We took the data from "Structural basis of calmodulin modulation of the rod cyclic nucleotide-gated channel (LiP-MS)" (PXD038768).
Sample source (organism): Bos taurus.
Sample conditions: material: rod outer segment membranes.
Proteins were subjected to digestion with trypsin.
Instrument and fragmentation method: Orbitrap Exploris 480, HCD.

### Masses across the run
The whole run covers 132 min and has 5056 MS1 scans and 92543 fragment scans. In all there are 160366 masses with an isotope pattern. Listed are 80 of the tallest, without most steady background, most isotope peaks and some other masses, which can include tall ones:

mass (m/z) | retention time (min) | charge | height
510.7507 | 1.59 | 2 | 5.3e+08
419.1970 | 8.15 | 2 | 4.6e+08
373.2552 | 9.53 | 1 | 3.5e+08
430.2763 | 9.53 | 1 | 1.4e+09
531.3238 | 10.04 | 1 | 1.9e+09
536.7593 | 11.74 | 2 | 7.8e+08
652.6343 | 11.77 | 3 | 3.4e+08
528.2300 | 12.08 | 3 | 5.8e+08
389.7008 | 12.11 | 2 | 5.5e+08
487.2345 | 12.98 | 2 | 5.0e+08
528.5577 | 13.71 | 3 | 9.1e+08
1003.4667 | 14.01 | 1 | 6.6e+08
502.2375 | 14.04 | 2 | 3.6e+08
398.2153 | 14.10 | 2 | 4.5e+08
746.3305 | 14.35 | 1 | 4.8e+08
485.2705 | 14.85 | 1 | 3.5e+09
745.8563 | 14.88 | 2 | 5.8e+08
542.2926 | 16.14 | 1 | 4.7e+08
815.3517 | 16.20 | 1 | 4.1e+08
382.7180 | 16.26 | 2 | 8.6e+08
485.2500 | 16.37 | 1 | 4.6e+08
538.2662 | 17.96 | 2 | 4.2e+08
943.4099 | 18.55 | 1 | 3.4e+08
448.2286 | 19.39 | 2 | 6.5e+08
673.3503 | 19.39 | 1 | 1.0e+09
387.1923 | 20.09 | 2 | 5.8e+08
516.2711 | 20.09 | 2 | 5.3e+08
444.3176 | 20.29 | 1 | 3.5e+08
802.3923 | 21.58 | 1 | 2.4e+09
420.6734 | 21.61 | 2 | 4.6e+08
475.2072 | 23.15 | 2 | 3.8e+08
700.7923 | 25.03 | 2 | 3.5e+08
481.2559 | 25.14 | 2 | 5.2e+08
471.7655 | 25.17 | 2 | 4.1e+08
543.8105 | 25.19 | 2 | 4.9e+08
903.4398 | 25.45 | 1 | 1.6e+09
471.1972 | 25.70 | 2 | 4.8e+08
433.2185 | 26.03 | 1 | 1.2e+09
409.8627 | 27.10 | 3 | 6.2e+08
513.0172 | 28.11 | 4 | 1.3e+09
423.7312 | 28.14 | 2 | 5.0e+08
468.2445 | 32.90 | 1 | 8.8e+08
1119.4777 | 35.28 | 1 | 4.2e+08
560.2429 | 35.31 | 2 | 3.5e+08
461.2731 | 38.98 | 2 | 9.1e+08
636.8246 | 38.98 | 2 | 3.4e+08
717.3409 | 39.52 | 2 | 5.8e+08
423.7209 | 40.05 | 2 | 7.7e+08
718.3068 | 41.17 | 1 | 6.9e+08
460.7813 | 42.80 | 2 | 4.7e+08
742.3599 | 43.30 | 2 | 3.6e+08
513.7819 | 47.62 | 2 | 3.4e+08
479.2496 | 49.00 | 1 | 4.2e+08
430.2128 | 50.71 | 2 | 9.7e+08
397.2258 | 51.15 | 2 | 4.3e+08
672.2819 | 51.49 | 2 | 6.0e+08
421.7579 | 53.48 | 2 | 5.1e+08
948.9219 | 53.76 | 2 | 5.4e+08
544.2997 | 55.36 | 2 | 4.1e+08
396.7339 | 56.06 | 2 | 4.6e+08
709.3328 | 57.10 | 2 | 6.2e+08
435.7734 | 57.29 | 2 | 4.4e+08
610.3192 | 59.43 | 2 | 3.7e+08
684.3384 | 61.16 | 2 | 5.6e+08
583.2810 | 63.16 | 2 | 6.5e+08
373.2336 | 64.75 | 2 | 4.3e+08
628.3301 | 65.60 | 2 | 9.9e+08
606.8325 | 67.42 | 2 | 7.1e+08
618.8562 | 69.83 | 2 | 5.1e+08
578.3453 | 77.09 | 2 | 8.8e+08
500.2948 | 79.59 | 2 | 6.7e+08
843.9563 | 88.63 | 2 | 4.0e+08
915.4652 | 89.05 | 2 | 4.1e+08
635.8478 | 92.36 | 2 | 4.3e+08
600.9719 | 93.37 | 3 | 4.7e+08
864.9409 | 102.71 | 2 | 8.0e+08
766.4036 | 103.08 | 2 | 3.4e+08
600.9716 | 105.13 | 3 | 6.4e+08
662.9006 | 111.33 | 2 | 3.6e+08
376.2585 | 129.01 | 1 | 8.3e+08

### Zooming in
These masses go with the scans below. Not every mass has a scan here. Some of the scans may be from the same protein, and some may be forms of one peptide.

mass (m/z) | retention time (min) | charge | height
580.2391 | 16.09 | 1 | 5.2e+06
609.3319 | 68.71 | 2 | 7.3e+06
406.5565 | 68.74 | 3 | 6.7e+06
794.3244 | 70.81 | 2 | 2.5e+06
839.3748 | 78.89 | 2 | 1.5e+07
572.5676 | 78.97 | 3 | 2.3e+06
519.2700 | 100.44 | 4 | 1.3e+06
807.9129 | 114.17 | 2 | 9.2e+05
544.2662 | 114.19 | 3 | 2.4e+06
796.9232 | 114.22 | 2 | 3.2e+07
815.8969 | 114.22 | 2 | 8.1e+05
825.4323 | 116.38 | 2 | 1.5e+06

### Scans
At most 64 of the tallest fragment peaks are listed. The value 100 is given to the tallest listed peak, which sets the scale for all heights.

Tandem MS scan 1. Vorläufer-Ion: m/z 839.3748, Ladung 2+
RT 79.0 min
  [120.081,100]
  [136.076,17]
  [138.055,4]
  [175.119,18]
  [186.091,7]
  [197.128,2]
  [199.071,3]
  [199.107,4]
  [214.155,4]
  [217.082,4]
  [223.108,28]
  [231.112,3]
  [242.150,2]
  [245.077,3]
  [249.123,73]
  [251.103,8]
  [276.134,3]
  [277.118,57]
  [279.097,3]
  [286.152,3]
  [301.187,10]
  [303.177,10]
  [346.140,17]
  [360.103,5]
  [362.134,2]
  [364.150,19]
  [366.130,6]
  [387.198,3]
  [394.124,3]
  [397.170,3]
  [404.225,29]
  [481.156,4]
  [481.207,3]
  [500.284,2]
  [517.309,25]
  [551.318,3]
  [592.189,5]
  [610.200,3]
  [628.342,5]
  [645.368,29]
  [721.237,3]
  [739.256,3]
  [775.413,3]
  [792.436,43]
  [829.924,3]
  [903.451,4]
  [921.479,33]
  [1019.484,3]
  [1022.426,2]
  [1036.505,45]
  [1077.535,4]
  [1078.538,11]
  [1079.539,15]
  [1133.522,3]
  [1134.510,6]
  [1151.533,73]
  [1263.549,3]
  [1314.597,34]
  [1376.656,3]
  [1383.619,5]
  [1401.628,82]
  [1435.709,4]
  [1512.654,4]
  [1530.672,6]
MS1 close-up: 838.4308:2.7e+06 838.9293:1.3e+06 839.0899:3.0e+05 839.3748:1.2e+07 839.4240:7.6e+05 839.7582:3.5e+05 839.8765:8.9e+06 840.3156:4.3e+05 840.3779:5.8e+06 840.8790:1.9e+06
Peak assignments: F immonium = 120.081 | Y immonium = 136.076 | y1 = 175.119 | internal ES-18 = 199.071 | internal QL-28 = 214.155 | internal ES = 217.082 | internal SY-28 = 223.108 | internal QL = 242.150 | internal DE = 245.077 | a2 = 249.123 | internal SY = 251.103 | internal FQ = 276.134 | b2 = 277.118 | internal YD = 279.097 | y2-17 = 286.152 | y2 = 303.177 | b3-18 = 346.140 | internal DDE = 360.103 | b3 = 364.150 | internal SYD = 366.130 | y3-17 = 387.198 | internal YDD = 394.124 | y3 = 404.225 | internal SYDD = 481.156 | y4-17 = 500.284 | y4 = 517.309 | y5-17 = 628.342 | y5 = 645.368 | b6-18 = 739.256 | y6-17 = 775.413 | y6 = 792.436 | y7 = 921.479 | y8-17 = 1019.484 | y8 = 1036.505 | y9-18 = 1133.522 | y9-17 = 1134.510 | y9 = 1151.533 | y10 = 1314.597 | y11-18 = 1383.619 | y11 = 1401.628 | y12-18 = 1512.654 | y12 = 1530.672
Peptide call: FESYDDEFQLTQR
Estimated probability: 99%
Competing matches: n/a
Source protein: Retinal-specific phospholipid-transporting ATPase ABCA4 (ABCA4, F1MWM0)

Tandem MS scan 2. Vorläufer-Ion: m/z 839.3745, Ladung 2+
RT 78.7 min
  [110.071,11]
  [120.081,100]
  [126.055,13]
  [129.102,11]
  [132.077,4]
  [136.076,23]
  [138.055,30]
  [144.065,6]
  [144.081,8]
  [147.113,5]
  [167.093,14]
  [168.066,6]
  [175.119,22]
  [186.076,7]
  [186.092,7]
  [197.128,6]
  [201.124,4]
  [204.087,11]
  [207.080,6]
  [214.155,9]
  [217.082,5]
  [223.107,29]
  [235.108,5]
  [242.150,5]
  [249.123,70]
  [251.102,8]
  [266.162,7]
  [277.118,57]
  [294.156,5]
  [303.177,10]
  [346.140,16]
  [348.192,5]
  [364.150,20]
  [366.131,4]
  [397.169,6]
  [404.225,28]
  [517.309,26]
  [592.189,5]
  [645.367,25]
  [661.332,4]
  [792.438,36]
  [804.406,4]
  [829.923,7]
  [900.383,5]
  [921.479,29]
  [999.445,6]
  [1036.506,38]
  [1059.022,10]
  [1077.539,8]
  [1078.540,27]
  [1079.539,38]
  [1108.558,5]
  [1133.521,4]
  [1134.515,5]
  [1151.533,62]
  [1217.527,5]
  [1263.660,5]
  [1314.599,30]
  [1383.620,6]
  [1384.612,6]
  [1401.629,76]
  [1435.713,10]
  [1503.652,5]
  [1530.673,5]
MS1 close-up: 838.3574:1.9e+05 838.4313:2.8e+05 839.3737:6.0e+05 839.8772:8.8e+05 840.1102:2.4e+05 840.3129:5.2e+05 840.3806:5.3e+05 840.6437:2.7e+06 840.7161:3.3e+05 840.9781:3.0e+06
The same precursor as scan 1 and at about the same time. Recurring here: that scan's y5, y6, y7, y8, y9, y10, y11 and y12.
Peak assignments: F immonium = 120.081 | Y immonium = 136.076 | y1 = 175.119 | internal QL-28 = 214.155 | internal ES = 217.082 | internal SY-28 = 223.107 | internal QL = 242.150 | a2 = 249.123 | internal SY = 251.102 | b2 = 277.118 | y2 = 303.177 | b3-18 = 346.140 | b3 = 364.150 | internal SYD = 366.131 | y3 = 404.225 | y4 = 517.309 | y5 = 645.367 | y6 = 792.438 | y7 = 921.479 | y8 = 1036.506 | y9-18 = 1133.521 | y9-17 = 1134.515 | y9 = 1151.533 | y10 = 1314.599 | y11-18 = 1383.620 | y11-17 = 1384.612 | y11 = 1401.629 | y12 = 1530.673
Peptide call: FESYDDEFQLTQR
Estimated probability: 99%
Competing matches: n/a
Source protein: Retinal-specific phospholipid-transporting ATPase ABCA4 (ABCA4, F1MWM0)

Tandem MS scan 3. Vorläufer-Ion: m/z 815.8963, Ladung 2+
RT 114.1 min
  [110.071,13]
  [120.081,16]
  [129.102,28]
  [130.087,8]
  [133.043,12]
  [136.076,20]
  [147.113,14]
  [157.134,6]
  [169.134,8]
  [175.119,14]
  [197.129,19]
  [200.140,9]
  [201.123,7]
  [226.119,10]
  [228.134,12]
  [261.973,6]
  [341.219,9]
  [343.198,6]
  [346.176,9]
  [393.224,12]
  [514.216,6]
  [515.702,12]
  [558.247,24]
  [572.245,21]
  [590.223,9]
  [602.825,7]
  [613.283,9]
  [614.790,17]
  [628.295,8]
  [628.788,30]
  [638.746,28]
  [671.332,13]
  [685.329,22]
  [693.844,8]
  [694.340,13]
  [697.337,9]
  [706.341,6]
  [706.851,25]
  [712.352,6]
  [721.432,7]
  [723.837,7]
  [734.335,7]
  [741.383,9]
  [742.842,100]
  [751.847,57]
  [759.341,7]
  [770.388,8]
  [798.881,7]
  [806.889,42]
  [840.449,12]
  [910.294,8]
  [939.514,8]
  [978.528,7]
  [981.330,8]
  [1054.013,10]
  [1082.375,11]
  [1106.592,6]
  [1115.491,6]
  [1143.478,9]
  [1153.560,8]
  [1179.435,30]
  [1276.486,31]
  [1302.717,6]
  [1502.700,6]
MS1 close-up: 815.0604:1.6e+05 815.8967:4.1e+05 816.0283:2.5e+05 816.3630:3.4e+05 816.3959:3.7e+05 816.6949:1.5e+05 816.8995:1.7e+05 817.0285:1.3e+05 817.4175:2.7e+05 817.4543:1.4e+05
Peak assignments: y1-18 = 129.102 | y1-17 = 130.087 | C(cam) immonium = 133.043 | Y immonium = 136.076 | y1 = 147.113 | a2 = 157.134 | y11^2+ = 723.837 | y12^2+ = 759.341 | prec-18^2+ = 806.889 | a9 = 1115.491 | b9 = 1143.478
Peptide call: LANQYLEC[Carbamidomethyl]LILDK and a calcium ion in place of two protons (+37.947 Da), position not fixed by the fragments
Estimated probability: 40%
Competing matches: n/a
Source protein: Retinal-specific phospholipid-transporting ATPase ABCA4 (ABCA4, F1MWM0), if the peptide is right

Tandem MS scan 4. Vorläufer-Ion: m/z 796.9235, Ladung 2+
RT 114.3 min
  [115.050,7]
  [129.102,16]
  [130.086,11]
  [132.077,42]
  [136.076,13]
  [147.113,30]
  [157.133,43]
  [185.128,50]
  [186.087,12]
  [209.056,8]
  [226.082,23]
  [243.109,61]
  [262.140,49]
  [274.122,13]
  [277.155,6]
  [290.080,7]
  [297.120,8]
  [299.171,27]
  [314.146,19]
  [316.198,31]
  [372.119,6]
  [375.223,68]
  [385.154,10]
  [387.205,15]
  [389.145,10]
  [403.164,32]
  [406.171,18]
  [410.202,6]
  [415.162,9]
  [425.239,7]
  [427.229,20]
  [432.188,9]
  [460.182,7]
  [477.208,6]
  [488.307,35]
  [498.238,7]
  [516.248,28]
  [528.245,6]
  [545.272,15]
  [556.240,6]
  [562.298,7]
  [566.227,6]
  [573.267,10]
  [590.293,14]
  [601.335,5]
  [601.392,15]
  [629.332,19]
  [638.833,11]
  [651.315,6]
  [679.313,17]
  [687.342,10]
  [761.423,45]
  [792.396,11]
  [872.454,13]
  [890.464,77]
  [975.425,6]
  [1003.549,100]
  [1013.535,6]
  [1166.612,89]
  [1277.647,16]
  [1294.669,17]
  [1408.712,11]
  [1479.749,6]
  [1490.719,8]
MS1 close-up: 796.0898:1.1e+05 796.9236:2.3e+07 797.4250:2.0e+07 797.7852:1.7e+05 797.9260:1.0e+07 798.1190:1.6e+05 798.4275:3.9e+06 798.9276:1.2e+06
Peak assignments: y1-18 = 129.102 | y1-17 = 130.086 | Y immonium = 136.076 | y1 = 147.113 | a2 = 157.133 | b2 = 185.128 | internal AN = 186.087 | internal NQ = 243.109 | y2 = 262.140 | internal C[Carbamidomethyl]L = 274.122 | internal YL = 277.155 | internal EC[Carbamidomethyl] = 290.080 | b3 = 299.171 | internal ANQ = 314.146 | y3 = 375.223 | internal LEC[Carbamidomethyl]-18 = 385.154 | internal C[Carbamidomethyl]LI = 387.205 | internal LEC[Carbamidomethyl] = 403.164 | internal NQY = 406.171 | b4-17 = 410.202 | b4 = 427.229 | internal ANQY = 477.208 | y4 = 488.307 | internal LEC[Carbamidomethyl]L = 516.248 | a5 = 562.298 | internal YLEC[Carbamidomethyl] = 566.227 | b5-17 = 573.267 | b5 = 590.293 | y5 = 601.392 | y10-18^2+ = 638.833 | y6 = 761.423 | y7-18 = 872.454 | y7 = 890.464 | b8-17 = 975.425 | y8 = 1003.549 | y9 = 1166.612 | y10-17 = 1277.647 | y10 = 1294.669 | y11 = 1408.712 | y12 = 1479.749
Peptide call: LANQYLEC[Carbamidomethyl]LILDK
Estimated probability: 99%
Competing matches: n/a
Source protein: Retinal-specific phospholipid-transporting ATPase ABCA4 (ABCA4, F1MWM0)

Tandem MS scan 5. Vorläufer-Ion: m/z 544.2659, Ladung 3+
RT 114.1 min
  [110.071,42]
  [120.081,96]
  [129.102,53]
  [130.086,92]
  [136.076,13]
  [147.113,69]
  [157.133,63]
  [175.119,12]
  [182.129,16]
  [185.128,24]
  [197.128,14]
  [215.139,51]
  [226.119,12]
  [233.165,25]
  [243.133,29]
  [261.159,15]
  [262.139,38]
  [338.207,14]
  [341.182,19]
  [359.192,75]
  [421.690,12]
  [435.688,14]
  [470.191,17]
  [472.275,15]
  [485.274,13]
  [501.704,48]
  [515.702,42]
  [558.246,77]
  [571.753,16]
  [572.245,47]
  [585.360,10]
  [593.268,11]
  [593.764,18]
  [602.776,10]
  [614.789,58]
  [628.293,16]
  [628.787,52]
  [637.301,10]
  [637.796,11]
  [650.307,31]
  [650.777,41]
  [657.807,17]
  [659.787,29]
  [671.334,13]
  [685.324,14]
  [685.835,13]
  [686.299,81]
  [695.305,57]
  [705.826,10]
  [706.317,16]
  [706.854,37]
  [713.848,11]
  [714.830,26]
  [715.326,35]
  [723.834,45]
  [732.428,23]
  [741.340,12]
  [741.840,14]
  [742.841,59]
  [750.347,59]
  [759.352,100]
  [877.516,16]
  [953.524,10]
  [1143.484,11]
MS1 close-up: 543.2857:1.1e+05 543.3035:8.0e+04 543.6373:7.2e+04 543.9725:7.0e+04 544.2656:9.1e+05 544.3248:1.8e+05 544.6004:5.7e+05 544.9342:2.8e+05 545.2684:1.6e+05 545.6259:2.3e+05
Relative to scan 4, this peptide measures about 37.94 Da heavier. Shared peaks include scan 4's b2, y1 and y2.
Peak assignments: y1-18 = 129.102 | y1-17 = 130.086 | Y immonium = 136.076 | y1 = 147.113 | a2 = 157.133 | b2 = 185.128 | y2 = 262.139 | y10-18^2+ = 657.807 | y11-18^2+ = 714.830 | y11-17^2+ = 715.326 | y11^2+ = 723.834 | y12-18^2+ = 750.347 | y12^2+ = 759.352 | b9 = 1143.484
Peptide call: LANQYLEC[Carbamidomethyl]LILDK with a calcium ion in place of two protons (+37.947 Da) (unlocalised)
Estimated probability: 90%
Competing matches: n/a
Source protein: Retinal-specific phospholipid-transporting ATPase ABCA4 (ABCA4, F1MWM0)

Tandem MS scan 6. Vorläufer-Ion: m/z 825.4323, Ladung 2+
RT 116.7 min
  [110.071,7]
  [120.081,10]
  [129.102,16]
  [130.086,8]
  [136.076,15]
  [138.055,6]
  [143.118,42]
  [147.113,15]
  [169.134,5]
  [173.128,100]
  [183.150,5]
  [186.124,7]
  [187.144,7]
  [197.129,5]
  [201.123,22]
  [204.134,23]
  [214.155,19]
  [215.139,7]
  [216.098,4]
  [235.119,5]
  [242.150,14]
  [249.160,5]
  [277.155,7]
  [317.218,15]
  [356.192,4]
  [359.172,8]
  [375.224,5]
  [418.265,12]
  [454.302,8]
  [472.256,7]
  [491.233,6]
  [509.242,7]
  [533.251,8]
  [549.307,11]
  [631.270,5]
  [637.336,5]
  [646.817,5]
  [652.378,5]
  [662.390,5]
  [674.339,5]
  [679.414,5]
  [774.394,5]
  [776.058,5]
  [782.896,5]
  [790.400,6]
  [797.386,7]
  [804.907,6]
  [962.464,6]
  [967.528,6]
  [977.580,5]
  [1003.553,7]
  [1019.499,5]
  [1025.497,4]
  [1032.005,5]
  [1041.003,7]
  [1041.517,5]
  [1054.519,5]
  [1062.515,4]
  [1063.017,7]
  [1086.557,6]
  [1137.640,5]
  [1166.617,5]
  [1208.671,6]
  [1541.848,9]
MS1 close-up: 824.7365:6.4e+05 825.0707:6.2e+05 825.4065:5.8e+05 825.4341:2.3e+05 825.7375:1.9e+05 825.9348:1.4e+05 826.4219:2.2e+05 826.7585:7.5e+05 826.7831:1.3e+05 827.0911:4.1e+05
Relative to scan 4, this peptide measures about 57.02 Da heavier. The peaks in common include scan 4's y1, y3, y8 and y9. Moved by the same mass: that scan's b2 to 242.150, b3 to 356.192.
Peak assignments: y1-18 = 129.102 | y1-17 = 130.086 | Y immonium = 136.076 | a1 = 143.118 | y1 = 147.113 | a2 = 214.155 | b2 = 242.150 | b3 = 356.192 | y3 = 375.224 | y8 = 1003.553 | y9 = 1166.617
Peptide call: [Carbamidomethyl]-LANQYLEC[Carbamidomethyl]LILDK
Estimated probability: 70%
Competing matches: n/a
Source protein: Retinal-specific phospholipid-transporting ATPase ABCA4 (ABCA4, F1MWM0), if the peptide is right

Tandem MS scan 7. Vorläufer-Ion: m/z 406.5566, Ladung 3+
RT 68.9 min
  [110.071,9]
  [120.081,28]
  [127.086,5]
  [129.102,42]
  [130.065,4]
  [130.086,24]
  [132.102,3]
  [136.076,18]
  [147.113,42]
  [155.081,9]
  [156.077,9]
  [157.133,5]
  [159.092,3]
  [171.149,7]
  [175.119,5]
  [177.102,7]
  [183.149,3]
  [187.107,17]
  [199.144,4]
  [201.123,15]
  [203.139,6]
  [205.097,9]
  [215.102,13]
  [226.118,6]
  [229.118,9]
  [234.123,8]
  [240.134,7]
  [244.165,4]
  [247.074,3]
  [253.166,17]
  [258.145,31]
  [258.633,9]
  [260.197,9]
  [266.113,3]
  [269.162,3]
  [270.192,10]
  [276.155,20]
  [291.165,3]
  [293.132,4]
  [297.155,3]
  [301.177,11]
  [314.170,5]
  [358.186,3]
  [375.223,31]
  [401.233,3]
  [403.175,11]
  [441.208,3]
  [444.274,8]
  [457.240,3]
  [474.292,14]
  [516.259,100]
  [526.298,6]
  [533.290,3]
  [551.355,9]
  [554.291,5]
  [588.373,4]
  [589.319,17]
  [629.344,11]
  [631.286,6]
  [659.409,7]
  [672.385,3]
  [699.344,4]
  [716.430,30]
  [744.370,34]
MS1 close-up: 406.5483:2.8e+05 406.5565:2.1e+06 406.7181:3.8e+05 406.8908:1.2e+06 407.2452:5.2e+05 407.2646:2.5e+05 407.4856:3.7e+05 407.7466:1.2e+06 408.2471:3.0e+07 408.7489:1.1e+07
Peak assignments: b2-17^2+ = 127.086 | y1-18 = 129.102 | y1-17 = 130.086 | y1 = 147.113 | internal VV-28 = 171.149 | internal DV-28 = 187.107 | internal VV = 199.144 | internal DI-28 = 201.123 | internal DV = 215.102 | internal DI = 229.118 | internal MD = 247.074 | b2-17 = 253.166 | y2-18 = 258.145 | b4^2+ = 258.633 | b2 = 270.192 | y2 = 276.155 | internal DVV = 314.170 | y3 = 375.223 | b3 = 401.233 | internal RMD = 403.175 | y4 = 474.292 | b4 = 516.259 | y5 = 589.319 | b5 = 629.344 | b6 = 744.370
Peptide call: IRMDIDVVEK
Estimated probability: 99%
Competing matches: n/a
Source protein: Retinal-specific phospholipid-transporting ATPase ABCA4 (ABCA4, F1MWM0)

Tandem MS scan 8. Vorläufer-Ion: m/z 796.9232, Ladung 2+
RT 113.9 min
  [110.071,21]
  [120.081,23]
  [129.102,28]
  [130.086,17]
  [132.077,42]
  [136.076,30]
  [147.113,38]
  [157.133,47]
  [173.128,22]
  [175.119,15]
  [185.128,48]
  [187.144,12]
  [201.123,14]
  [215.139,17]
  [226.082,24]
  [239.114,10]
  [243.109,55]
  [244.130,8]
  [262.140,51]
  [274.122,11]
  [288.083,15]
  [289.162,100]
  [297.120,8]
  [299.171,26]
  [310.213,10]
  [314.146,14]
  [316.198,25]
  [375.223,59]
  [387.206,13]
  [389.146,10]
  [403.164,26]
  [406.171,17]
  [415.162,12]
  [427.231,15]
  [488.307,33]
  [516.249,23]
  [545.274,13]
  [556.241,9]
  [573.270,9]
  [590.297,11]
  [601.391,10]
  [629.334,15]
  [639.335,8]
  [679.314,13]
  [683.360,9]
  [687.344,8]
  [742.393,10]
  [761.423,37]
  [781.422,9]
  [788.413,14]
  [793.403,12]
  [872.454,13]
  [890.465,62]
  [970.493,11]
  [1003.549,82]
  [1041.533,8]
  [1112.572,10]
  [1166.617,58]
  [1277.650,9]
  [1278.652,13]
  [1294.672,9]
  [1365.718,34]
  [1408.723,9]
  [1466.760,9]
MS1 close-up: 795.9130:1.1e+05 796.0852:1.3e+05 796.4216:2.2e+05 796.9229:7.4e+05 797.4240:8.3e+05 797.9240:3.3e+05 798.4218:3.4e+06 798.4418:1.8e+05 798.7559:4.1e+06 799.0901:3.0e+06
Same precursor as scan 4 and at about the same time. Shared peaks include that scan's y4, y5, y6, y7, y8, y9, y10 and y11.
Peak assignments: y1-18 = 129.102 | y1-17 = 130.086 | Y immonium = 136.076 | y1 = 147.113 | a2 = 157.133 | b2 = 185.128 | internal NQ = 243.109 | y2-18 = 244.130 | y2 = 262.140 | internal C[Carbamidomethyl]L = 274.122 | b3 = 299.171 | internal ANQ = 314.146 | y3 = 375.223 | internal C[Carbamidomethyl]LI = 387.206 | internal LEC[Carbamidomethyl] = 403.164 | internal NQY = 406.171 | b4 = 427.231 | y4 = 488.307 | internal LEC[Carbamidomethyl]L = 516.249 | b5-17 = 573.270 | b5 = 590.297 | y5 = 601.391 | y6 = 761.423 | prec-17^2+ = 788.413 | y7-18 = 872.454 | y7 = 890.465 | y8 = 1003.549 | y9 = 1166.617 | y10-17 = 1277.650 | y10-17 13C = 1278.652 | y10 = 1294.672 | y11 = 1408.723
Peptide call: LANQYLEC[Carbamidomethyl]LILDK
Estimated probability: 99%
Competing matches: n/a
Source protein: Retinal-specific phospholipid-transporting ATPase ABCA4 (ABCA4, F1MWM0)

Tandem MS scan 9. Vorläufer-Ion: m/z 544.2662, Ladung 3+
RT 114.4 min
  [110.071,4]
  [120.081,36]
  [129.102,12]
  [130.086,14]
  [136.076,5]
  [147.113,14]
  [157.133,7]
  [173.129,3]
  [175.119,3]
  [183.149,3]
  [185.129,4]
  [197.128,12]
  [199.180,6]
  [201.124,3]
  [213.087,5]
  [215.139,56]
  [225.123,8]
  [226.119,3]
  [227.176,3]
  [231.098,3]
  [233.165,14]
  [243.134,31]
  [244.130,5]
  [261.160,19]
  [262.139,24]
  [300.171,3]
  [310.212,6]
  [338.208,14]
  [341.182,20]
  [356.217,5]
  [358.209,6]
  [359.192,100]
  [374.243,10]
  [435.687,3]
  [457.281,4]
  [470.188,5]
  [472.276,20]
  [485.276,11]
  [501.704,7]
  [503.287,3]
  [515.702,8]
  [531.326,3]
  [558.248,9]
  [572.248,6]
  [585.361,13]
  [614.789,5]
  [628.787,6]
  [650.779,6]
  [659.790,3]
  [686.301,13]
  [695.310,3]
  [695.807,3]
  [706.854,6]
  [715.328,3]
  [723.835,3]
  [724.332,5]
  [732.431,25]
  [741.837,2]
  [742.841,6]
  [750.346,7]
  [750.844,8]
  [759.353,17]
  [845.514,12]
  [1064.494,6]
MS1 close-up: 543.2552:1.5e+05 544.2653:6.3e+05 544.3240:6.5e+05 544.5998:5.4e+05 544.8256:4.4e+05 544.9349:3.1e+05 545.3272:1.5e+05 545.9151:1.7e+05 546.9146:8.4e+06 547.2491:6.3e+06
Peak assignments: y1-18 = 129.102 | y1-17 = 130.086 | Y immonium = 136.076 | y1 = 147.113 | a2 = 157.133 | b2 = 185.129 | y2-18 = 244.130 | y2 = 262.139 | y11^2+ = 723.835 | y11^2+ 13C = 724.332 | y12-18^2+ = 750.346 | y12-17^2+ = 750.844 | y12^2+ = 759.353
Peptide call: LANQYLEC[Carbamidomethyl]LILDK, carrying a calcium ion in place of two protons (+37.947 Da) at an undetermined site
Estimated probability: 40%
Competing matches: n/a
Source protein: Retinal-specific phospholipid-transporting ATPase ABCA4 (ABCA4, F1MWM0), if the peptide is right

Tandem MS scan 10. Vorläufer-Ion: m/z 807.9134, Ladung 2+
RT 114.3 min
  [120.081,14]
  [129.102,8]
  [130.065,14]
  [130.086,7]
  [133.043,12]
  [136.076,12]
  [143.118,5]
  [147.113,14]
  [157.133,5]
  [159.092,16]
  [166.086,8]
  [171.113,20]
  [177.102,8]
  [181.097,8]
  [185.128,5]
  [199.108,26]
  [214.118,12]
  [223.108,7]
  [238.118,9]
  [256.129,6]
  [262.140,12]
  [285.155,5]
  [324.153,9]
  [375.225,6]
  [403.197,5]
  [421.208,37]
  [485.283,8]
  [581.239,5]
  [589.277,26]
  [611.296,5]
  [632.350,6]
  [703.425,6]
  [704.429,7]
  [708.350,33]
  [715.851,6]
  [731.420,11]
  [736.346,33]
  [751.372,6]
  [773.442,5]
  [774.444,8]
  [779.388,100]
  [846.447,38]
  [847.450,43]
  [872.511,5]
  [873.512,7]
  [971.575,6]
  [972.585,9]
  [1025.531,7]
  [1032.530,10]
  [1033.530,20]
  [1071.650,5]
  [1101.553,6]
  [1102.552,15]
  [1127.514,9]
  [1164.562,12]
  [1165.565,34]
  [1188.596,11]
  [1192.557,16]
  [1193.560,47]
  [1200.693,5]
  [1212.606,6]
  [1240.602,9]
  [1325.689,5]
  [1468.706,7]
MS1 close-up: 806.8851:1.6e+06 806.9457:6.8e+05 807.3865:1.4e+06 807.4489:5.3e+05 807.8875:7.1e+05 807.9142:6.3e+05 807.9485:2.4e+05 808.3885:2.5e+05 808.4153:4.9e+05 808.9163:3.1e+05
Peak assignments: y1-18 = 129.102 | y1-17 = 130.086 | C(cam) immonium = 133.043 | Y immonium = 136.076 | y1 = 147.113 | a2 = 157.133 | b2 = 185.128 | y2 = 262.140 | y3 = 375.225 | y11^2+ = 715.851 | y12^2+ = 751.372 | y8 = 1025.531 | b9 = 1127.514 | y9 = 1188.596 | a10 = 1212.606 | b10 = 1240.602 | b12 = 1468.706
Peptide call: LANQYLEC[Carbamidomethyl]LILDK and a sodium ion in place of a proton (+21.982 Da), position not fixed by the fragments
Estimated probability: 40%
Competing matches: n/a
Source protein: Retinal-specific phospholipid-transporting ATPase ABCA4 (ABCA4, F1MWM0), if the peptide is right

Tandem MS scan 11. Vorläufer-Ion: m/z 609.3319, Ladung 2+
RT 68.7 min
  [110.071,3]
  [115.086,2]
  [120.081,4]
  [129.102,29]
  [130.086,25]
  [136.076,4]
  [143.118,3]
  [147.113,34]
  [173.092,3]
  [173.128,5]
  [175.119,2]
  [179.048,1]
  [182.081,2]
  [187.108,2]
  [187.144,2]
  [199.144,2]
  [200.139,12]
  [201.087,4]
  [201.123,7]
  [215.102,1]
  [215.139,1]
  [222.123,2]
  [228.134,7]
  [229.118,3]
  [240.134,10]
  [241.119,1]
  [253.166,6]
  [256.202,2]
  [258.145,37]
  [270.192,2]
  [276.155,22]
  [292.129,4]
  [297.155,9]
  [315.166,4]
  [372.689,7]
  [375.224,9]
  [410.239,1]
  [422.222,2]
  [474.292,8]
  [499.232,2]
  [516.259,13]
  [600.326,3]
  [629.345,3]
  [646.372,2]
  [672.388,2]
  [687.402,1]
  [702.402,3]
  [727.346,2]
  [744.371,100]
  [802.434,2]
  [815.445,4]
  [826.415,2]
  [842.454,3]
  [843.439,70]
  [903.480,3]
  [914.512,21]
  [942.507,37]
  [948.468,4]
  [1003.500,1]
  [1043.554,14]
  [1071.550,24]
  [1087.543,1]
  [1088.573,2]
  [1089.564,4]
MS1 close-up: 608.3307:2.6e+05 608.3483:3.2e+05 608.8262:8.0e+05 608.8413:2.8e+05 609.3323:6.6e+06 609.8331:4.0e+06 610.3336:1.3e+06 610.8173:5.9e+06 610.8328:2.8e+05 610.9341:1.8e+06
Same neutral mass as scan 7, at another charge and at about the same time. The peaks in common include that scan's b2, b4, b5, b6, y1, y2, y3 and y4.
Peak assignments: y1-18 = 129.102 | y1-17 = 130.086 | y1 = 147.113 | internal DV-28 = 187.108 | internal VV = 199.144 | internal DI-28 = 201.123 | internal DV = 215.102 | internal DI = 229.118 | b2-17 = 253.166 | y2-18 = 258.145 | b2 = 270.192 | y2 = 276.155 | b6^2+ = 372.689 | y3 = 375.224 | b7^2+ = 422.222 | y4 = 474.292 | b4-17 = 499.232 | b4 = 516.259 | prec-18^2+ = 600.326 | b5 = 629.345 | y6 = 702.402 | b6-17 = 727.346 | b6 = 744.371 | a7 = 815.445 | b7-17 = 826.415 | b7 = 843.439 | a8 = 914.512 | b8 = 942.507 | y8 = 948.468 | a9 = 1043.554 | b9 = 1071.550 | y9-17 = 1087.543
Peptide call: IRMDIDVVEK
Estimated probability: 99%
Competing matches: n/a
Source protein: Retinal-specific phospholipid-transporting ATPase ABCA4 (ABCA4, F1MWM0)

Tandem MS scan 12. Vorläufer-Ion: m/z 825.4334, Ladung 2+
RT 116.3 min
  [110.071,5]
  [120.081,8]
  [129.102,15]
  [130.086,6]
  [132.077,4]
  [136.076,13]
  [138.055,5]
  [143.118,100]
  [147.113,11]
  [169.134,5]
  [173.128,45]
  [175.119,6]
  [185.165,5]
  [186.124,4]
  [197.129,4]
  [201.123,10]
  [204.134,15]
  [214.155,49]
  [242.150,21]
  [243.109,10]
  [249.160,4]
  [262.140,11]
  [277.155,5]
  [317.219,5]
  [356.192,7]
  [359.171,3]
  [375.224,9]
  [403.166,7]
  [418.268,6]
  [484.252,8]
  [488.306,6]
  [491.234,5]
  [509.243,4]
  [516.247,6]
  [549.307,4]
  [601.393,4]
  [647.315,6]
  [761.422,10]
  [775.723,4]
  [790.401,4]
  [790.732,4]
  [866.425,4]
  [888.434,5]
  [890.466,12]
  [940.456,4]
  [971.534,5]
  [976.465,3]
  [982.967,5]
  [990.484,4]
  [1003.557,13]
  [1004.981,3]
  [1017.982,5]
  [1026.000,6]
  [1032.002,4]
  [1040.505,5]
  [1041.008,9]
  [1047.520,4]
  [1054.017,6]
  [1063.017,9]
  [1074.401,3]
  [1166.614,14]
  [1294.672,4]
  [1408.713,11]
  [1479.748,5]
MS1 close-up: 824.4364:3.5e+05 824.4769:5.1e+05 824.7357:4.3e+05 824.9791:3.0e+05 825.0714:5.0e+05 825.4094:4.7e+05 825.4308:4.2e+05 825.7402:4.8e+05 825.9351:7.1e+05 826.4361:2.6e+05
Against scan 4, this peptide measures about 57.02 Da heavier. Recurring here: that scan's y5, y6, y7, y8, y9, y10, y11 and y12. Moved by the same mass: that scan's b2 to 242.150, b3 to 356.192, b4 to 484.252, b5 to 647.315.
Peak assignments: y1-18 = 129.102 | y1-17 = 130.086 | Y immonium = 136.076 | a1 = 143.118 | y1 = 147.113 | a2 = 214.155 | b2 = 242.150 | internal NQ = 243.109 | internal YL-28 = 249.160 | y2 = 262.140 | internal YL = 277.155 | b3 = 356.192 | y3 = 375.224 | internal LEC[Carbamidomethyl] = 403.166 | b4 = 484.252 | y4 = 488.306 | internal LEC[Carbamidomethyl]L = 516.247 | y5 = 601.393 | b5 = 647.315 | y6 = 761.422 | y7 = 890.466 | y8 = 1003.557 | y9 = 1166.614 | y10 = 1294.672 | y11 = 1408.713 | y12 = 1479.748
Peptide call: [Carbamidomethyl]-LANQYLEC[Carbamidomethyl]LILDK
Estimated probability: 85%
Competing matches: n/a
Source protein: Retinal-specific phospholipid-transporting ATPase ABCA4 (ABCA4, F1MWM0)

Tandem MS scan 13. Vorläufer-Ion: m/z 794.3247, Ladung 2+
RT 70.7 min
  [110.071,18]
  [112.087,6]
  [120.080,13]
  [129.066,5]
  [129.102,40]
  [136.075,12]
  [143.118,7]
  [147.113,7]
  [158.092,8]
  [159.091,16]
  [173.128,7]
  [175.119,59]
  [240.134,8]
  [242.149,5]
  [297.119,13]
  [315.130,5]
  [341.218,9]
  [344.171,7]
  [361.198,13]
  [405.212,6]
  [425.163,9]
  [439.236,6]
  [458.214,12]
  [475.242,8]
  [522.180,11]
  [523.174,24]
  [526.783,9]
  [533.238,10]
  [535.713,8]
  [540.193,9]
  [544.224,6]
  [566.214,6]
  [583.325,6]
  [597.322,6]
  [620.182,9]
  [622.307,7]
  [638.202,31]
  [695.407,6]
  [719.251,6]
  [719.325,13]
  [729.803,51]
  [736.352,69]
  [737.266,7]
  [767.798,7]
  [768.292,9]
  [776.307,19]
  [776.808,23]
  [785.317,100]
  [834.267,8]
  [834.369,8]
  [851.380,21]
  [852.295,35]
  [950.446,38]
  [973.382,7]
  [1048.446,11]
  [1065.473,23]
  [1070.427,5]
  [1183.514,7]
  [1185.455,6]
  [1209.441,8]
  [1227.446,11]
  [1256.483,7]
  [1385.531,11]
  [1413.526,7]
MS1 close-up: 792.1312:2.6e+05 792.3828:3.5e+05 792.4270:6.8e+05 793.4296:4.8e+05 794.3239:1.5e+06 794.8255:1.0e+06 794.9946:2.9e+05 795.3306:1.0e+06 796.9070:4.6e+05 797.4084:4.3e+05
Peak assignments: R-17 immonium = 112.087 | F immonium = 120.080 | y1-17 = 158.092 | W immonium = 159.091 | y1 = 175.119 | b3-18 = 297.119 | b3 = 315.130 | y2-17 = 344.171 | y2 = 361.198 | y3-17 = 458.214 | y3 = 475.242 | b5 = 523.174 | y8^2+ = 533.238 | y4 = 622.307 | b6 = 638.202 | y5-17 = 719.325 | y12^2+ = 729.803 | y5 = 736.352 | b7 = 737.266 | prec-18^2+ = 785.317 | y6 = 851.380 | b8 = 852.295 | y7 = 950.446 | y8-17 = 1048.446 | y8 = 1065.473 | y9-17 = 1185.455 | b11-18 = 1209.441 | b11 = 1227.446 | y10-17 = 1256.483 | a12 = 1385.531 | b12 = 1413.526
Peptide call: EGQADDVDNFNWR plus a sodium ion in place of a proton (+21.982 Da), site not determined
Estimated probability: 90%
Competing matches: n/a
Source protein: Retinal-specific phospholipid-transporting ATPase ABCA4 (ABCA4, F1MWM0)

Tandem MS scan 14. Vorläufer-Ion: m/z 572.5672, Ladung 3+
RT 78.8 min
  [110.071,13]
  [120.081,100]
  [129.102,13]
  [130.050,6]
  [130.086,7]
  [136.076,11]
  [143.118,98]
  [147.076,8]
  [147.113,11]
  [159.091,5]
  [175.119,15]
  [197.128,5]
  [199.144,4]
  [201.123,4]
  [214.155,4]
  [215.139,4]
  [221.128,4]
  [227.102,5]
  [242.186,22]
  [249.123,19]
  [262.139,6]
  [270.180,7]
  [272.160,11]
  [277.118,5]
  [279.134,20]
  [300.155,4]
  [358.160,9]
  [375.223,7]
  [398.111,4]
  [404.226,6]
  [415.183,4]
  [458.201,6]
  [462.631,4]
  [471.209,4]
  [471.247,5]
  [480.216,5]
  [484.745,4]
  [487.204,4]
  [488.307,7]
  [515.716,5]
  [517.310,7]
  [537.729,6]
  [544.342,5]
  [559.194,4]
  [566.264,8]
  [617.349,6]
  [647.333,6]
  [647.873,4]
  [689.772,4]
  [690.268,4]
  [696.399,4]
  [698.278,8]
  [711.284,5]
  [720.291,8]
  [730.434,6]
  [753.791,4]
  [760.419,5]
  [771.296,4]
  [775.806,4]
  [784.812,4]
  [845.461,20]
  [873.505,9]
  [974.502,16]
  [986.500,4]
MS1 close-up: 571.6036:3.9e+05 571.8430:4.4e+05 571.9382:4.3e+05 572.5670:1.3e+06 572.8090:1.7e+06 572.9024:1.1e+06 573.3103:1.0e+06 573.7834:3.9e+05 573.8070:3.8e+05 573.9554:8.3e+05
Compared with scan 1, the neutral mass is about 37.94 Da heavier. Shared peaks include scan 1's b2, y1, y3 and y4.
Peak assignments: F immonium = 120.081 | Y immonium = 136.076 | y1 = 175.119 | a2 = 249.123 | b2 = 277.118 | y3 = 404.226 | y4 = 517.310 | y8^2+ = 537.729 | y11-18^2+ = 711.284 | y11^2+ = 720.291 | y12-18^2+ = 775.806 | y12^2+ = 784.812
Peptide call: FESYDDEFQLTQR plus a calcium ion in place of two protons (+37.947 Da), site not determined
Estimated probability: 60%
Competing matches: n/a
Source protein: Retinal-specific phospholipid-transporting ATPase ABCA4 (ABCA4, F1MWM0), if the peptide is right

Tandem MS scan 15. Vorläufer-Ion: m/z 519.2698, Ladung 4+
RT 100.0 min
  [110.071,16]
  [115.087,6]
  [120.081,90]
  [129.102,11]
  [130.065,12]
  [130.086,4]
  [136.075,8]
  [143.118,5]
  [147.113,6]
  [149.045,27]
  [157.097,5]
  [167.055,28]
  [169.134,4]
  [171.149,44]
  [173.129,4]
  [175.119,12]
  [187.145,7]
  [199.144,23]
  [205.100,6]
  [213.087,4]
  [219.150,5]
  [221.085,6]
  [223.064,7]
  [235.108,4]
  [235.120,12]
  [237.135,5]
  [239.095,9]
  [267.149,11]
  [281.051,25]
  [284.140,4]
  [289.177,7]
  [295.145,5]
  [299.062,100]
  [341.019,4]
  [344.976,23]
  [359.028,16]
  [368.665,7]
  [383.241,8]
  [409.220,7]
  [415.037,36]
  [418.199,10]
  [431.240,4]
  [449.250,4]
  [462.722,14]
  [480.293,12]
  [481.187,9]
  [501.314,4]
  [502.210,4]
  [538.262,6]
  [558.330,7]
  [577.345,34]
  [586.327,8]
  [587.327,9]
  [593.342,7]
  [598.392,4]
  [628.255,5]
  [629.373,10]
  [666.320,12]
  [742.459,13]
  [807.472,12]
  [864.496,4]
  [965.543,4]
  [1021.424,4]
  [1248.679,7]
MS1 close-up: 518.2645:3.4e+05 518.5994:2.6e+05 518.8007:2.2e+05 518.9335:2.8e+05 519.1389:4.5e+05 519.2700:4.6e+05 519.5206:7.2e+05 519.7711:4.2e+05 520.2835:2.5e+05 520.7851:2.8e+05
Peak assignments: H immonium = 110.071 | F immonium = 120.081 | y1-18 = 129.102 | y1-17 = 130.086 | y1 = 147.113 | a2 = 171.149 | b2 = 199.144 | y5^2+ = 289.177 | y3 = 383.241 | internal PPHV = 431.240 | y4 = 480.293 | internal PDMH = 481.187 | y5 = 577.345 | y8 = 864.496 | y9 = 965.543 | y11 = 1248.679
Peptide call: VVFPDMHPWTSSLPPHVK
Estimated probability: 90%
Competing matches: n/a
Source protein: Retinal-specific phospholipid-transporting ATPase ABCA4 (ABCA4, F1MWM0)

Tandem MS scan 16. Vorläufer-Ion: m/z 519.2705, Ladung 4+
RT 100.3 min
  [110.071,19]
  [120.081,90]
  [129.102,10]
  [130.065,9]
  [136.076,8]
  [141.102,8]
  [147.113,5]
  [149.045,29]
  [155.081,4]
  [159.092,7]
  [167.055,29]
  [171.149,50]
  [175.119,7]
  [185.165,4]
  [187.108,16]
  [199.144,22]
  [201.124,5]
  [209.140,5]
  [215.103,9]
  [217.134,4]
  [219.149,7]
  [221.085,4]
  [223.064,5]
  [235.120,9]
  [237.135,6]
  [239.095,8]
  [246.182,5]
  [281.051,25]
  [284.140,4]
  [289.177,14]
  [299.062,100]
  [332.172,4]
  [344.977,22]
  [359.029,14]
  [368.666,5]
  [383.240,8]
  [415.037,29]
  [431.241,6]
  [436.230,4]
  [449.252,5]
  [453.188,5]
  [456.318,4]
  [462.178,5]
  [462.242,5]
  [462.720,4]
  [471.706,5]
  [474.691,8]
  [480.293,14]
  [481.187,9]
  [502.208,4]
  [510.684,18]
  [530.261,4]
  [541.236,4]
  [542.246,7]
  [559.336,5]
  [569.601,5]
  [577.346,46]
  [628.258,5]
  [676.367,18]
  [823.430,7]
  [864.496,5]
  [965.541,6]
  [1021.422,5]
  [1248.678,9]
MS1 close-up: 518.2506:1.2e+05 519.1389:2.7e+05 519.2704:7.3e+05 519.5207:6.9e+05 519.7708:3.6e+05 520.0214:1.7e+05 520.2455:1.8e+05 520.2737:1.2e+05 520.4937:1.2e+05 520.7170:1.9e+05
The same precursor as scan 15 and at about the same time. Recurring here: scan 15's y1, y3, y4, y5, y5^2+, y8, y9 and y11.
Peak assignments: H immonium = 110.071 | F immonium = 120.081 | y1-18 = 129.102 | y1 = 147.113 | W immonium = 159.092 | a2 = 171.149 | b2 = 199.144 | y2 = 246.182 | y5^2+ = 289.177 | internal PPH = 332.172 | y3 = 383.240 | internal PPHV = 431.241 | y4 = 480.293 | internal PDMH = 481.187 | y5 = 577.346 | y8 = 864.496 | y9 = 965.541 | y11 = 1248.678
Peptide call: VVFPDMHPWTSSLPPHVK
Estimated probability: 99%
Competing matches: n/a
Source protein: Retinal-specific phospholipid-transporting ATPase ABCA4 (ABCA4, F1MWM0)

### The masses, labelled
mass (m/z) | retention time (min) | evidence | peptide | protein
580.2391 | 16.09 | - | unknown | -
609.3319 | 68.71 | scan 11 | IRMDIDVVEK | ABCA4
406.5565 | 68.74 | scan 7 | IRMDIDVVEK | ABCA4
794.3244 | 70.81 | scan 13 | EGQADDVDNFNWR + a sodium ion in place of a proton (+21.982 Da) (site open) | ABCA4
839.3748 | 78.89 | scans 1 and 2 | FESYDDEFQLTQR | ABCA4
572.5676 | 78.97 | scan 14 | FESYDDEFQLTQR, carrying a calcium ion in place of two protons (+37.947 Da) at an undetermined site (uncertain) | ABCA4, if the peptide is right
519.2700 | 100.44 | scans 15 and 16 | VVFPDMHPWTSSLPPHVK | ABCA4
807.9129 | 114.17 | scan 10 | LANQYLEC[Carbamidomethyl]LILDK and a sodium ion in place of a proton (+21.982 Da), position not fixed by the fragments (only a guess) | ABCA4, if the peptide is right
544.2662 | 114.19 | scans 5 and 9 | LANQYLEC[Carbamidomethyl]LILDK, carrying a calcium ion in place of two protons (+37.947 Da) at an undetermined site | ABCA4
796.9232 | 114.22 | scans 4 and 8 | LANQYLEC[Carbamidomethyl]LILDK | ABCA4
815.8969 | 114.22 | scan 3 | LANQYLEC[Carbamidomethyl]LILDK with a calcium ion in place of two protons (+37.947 Da); the site is not settled (only a guess) | ABCA4, if the peptide is right
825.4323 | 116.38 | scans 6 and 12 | [Carbamidomethyl]-LANQYLEC[Carbamidomethyl]LILDK | ABCA4

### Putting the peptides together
- Scans 1, 2, 4, 5, 7, 8, 11, 12, 13, 15 and 16: 5 peptides of Retinal-specific phospholipid-transporting ATPase ABCA4 (ABCA4, F1MWM0). These scans cover residues 488-500, 512-537, 551-568 and 571-580 of its 2281 residues. Scans 3, 6, 9, 10 and 14 may belong here too.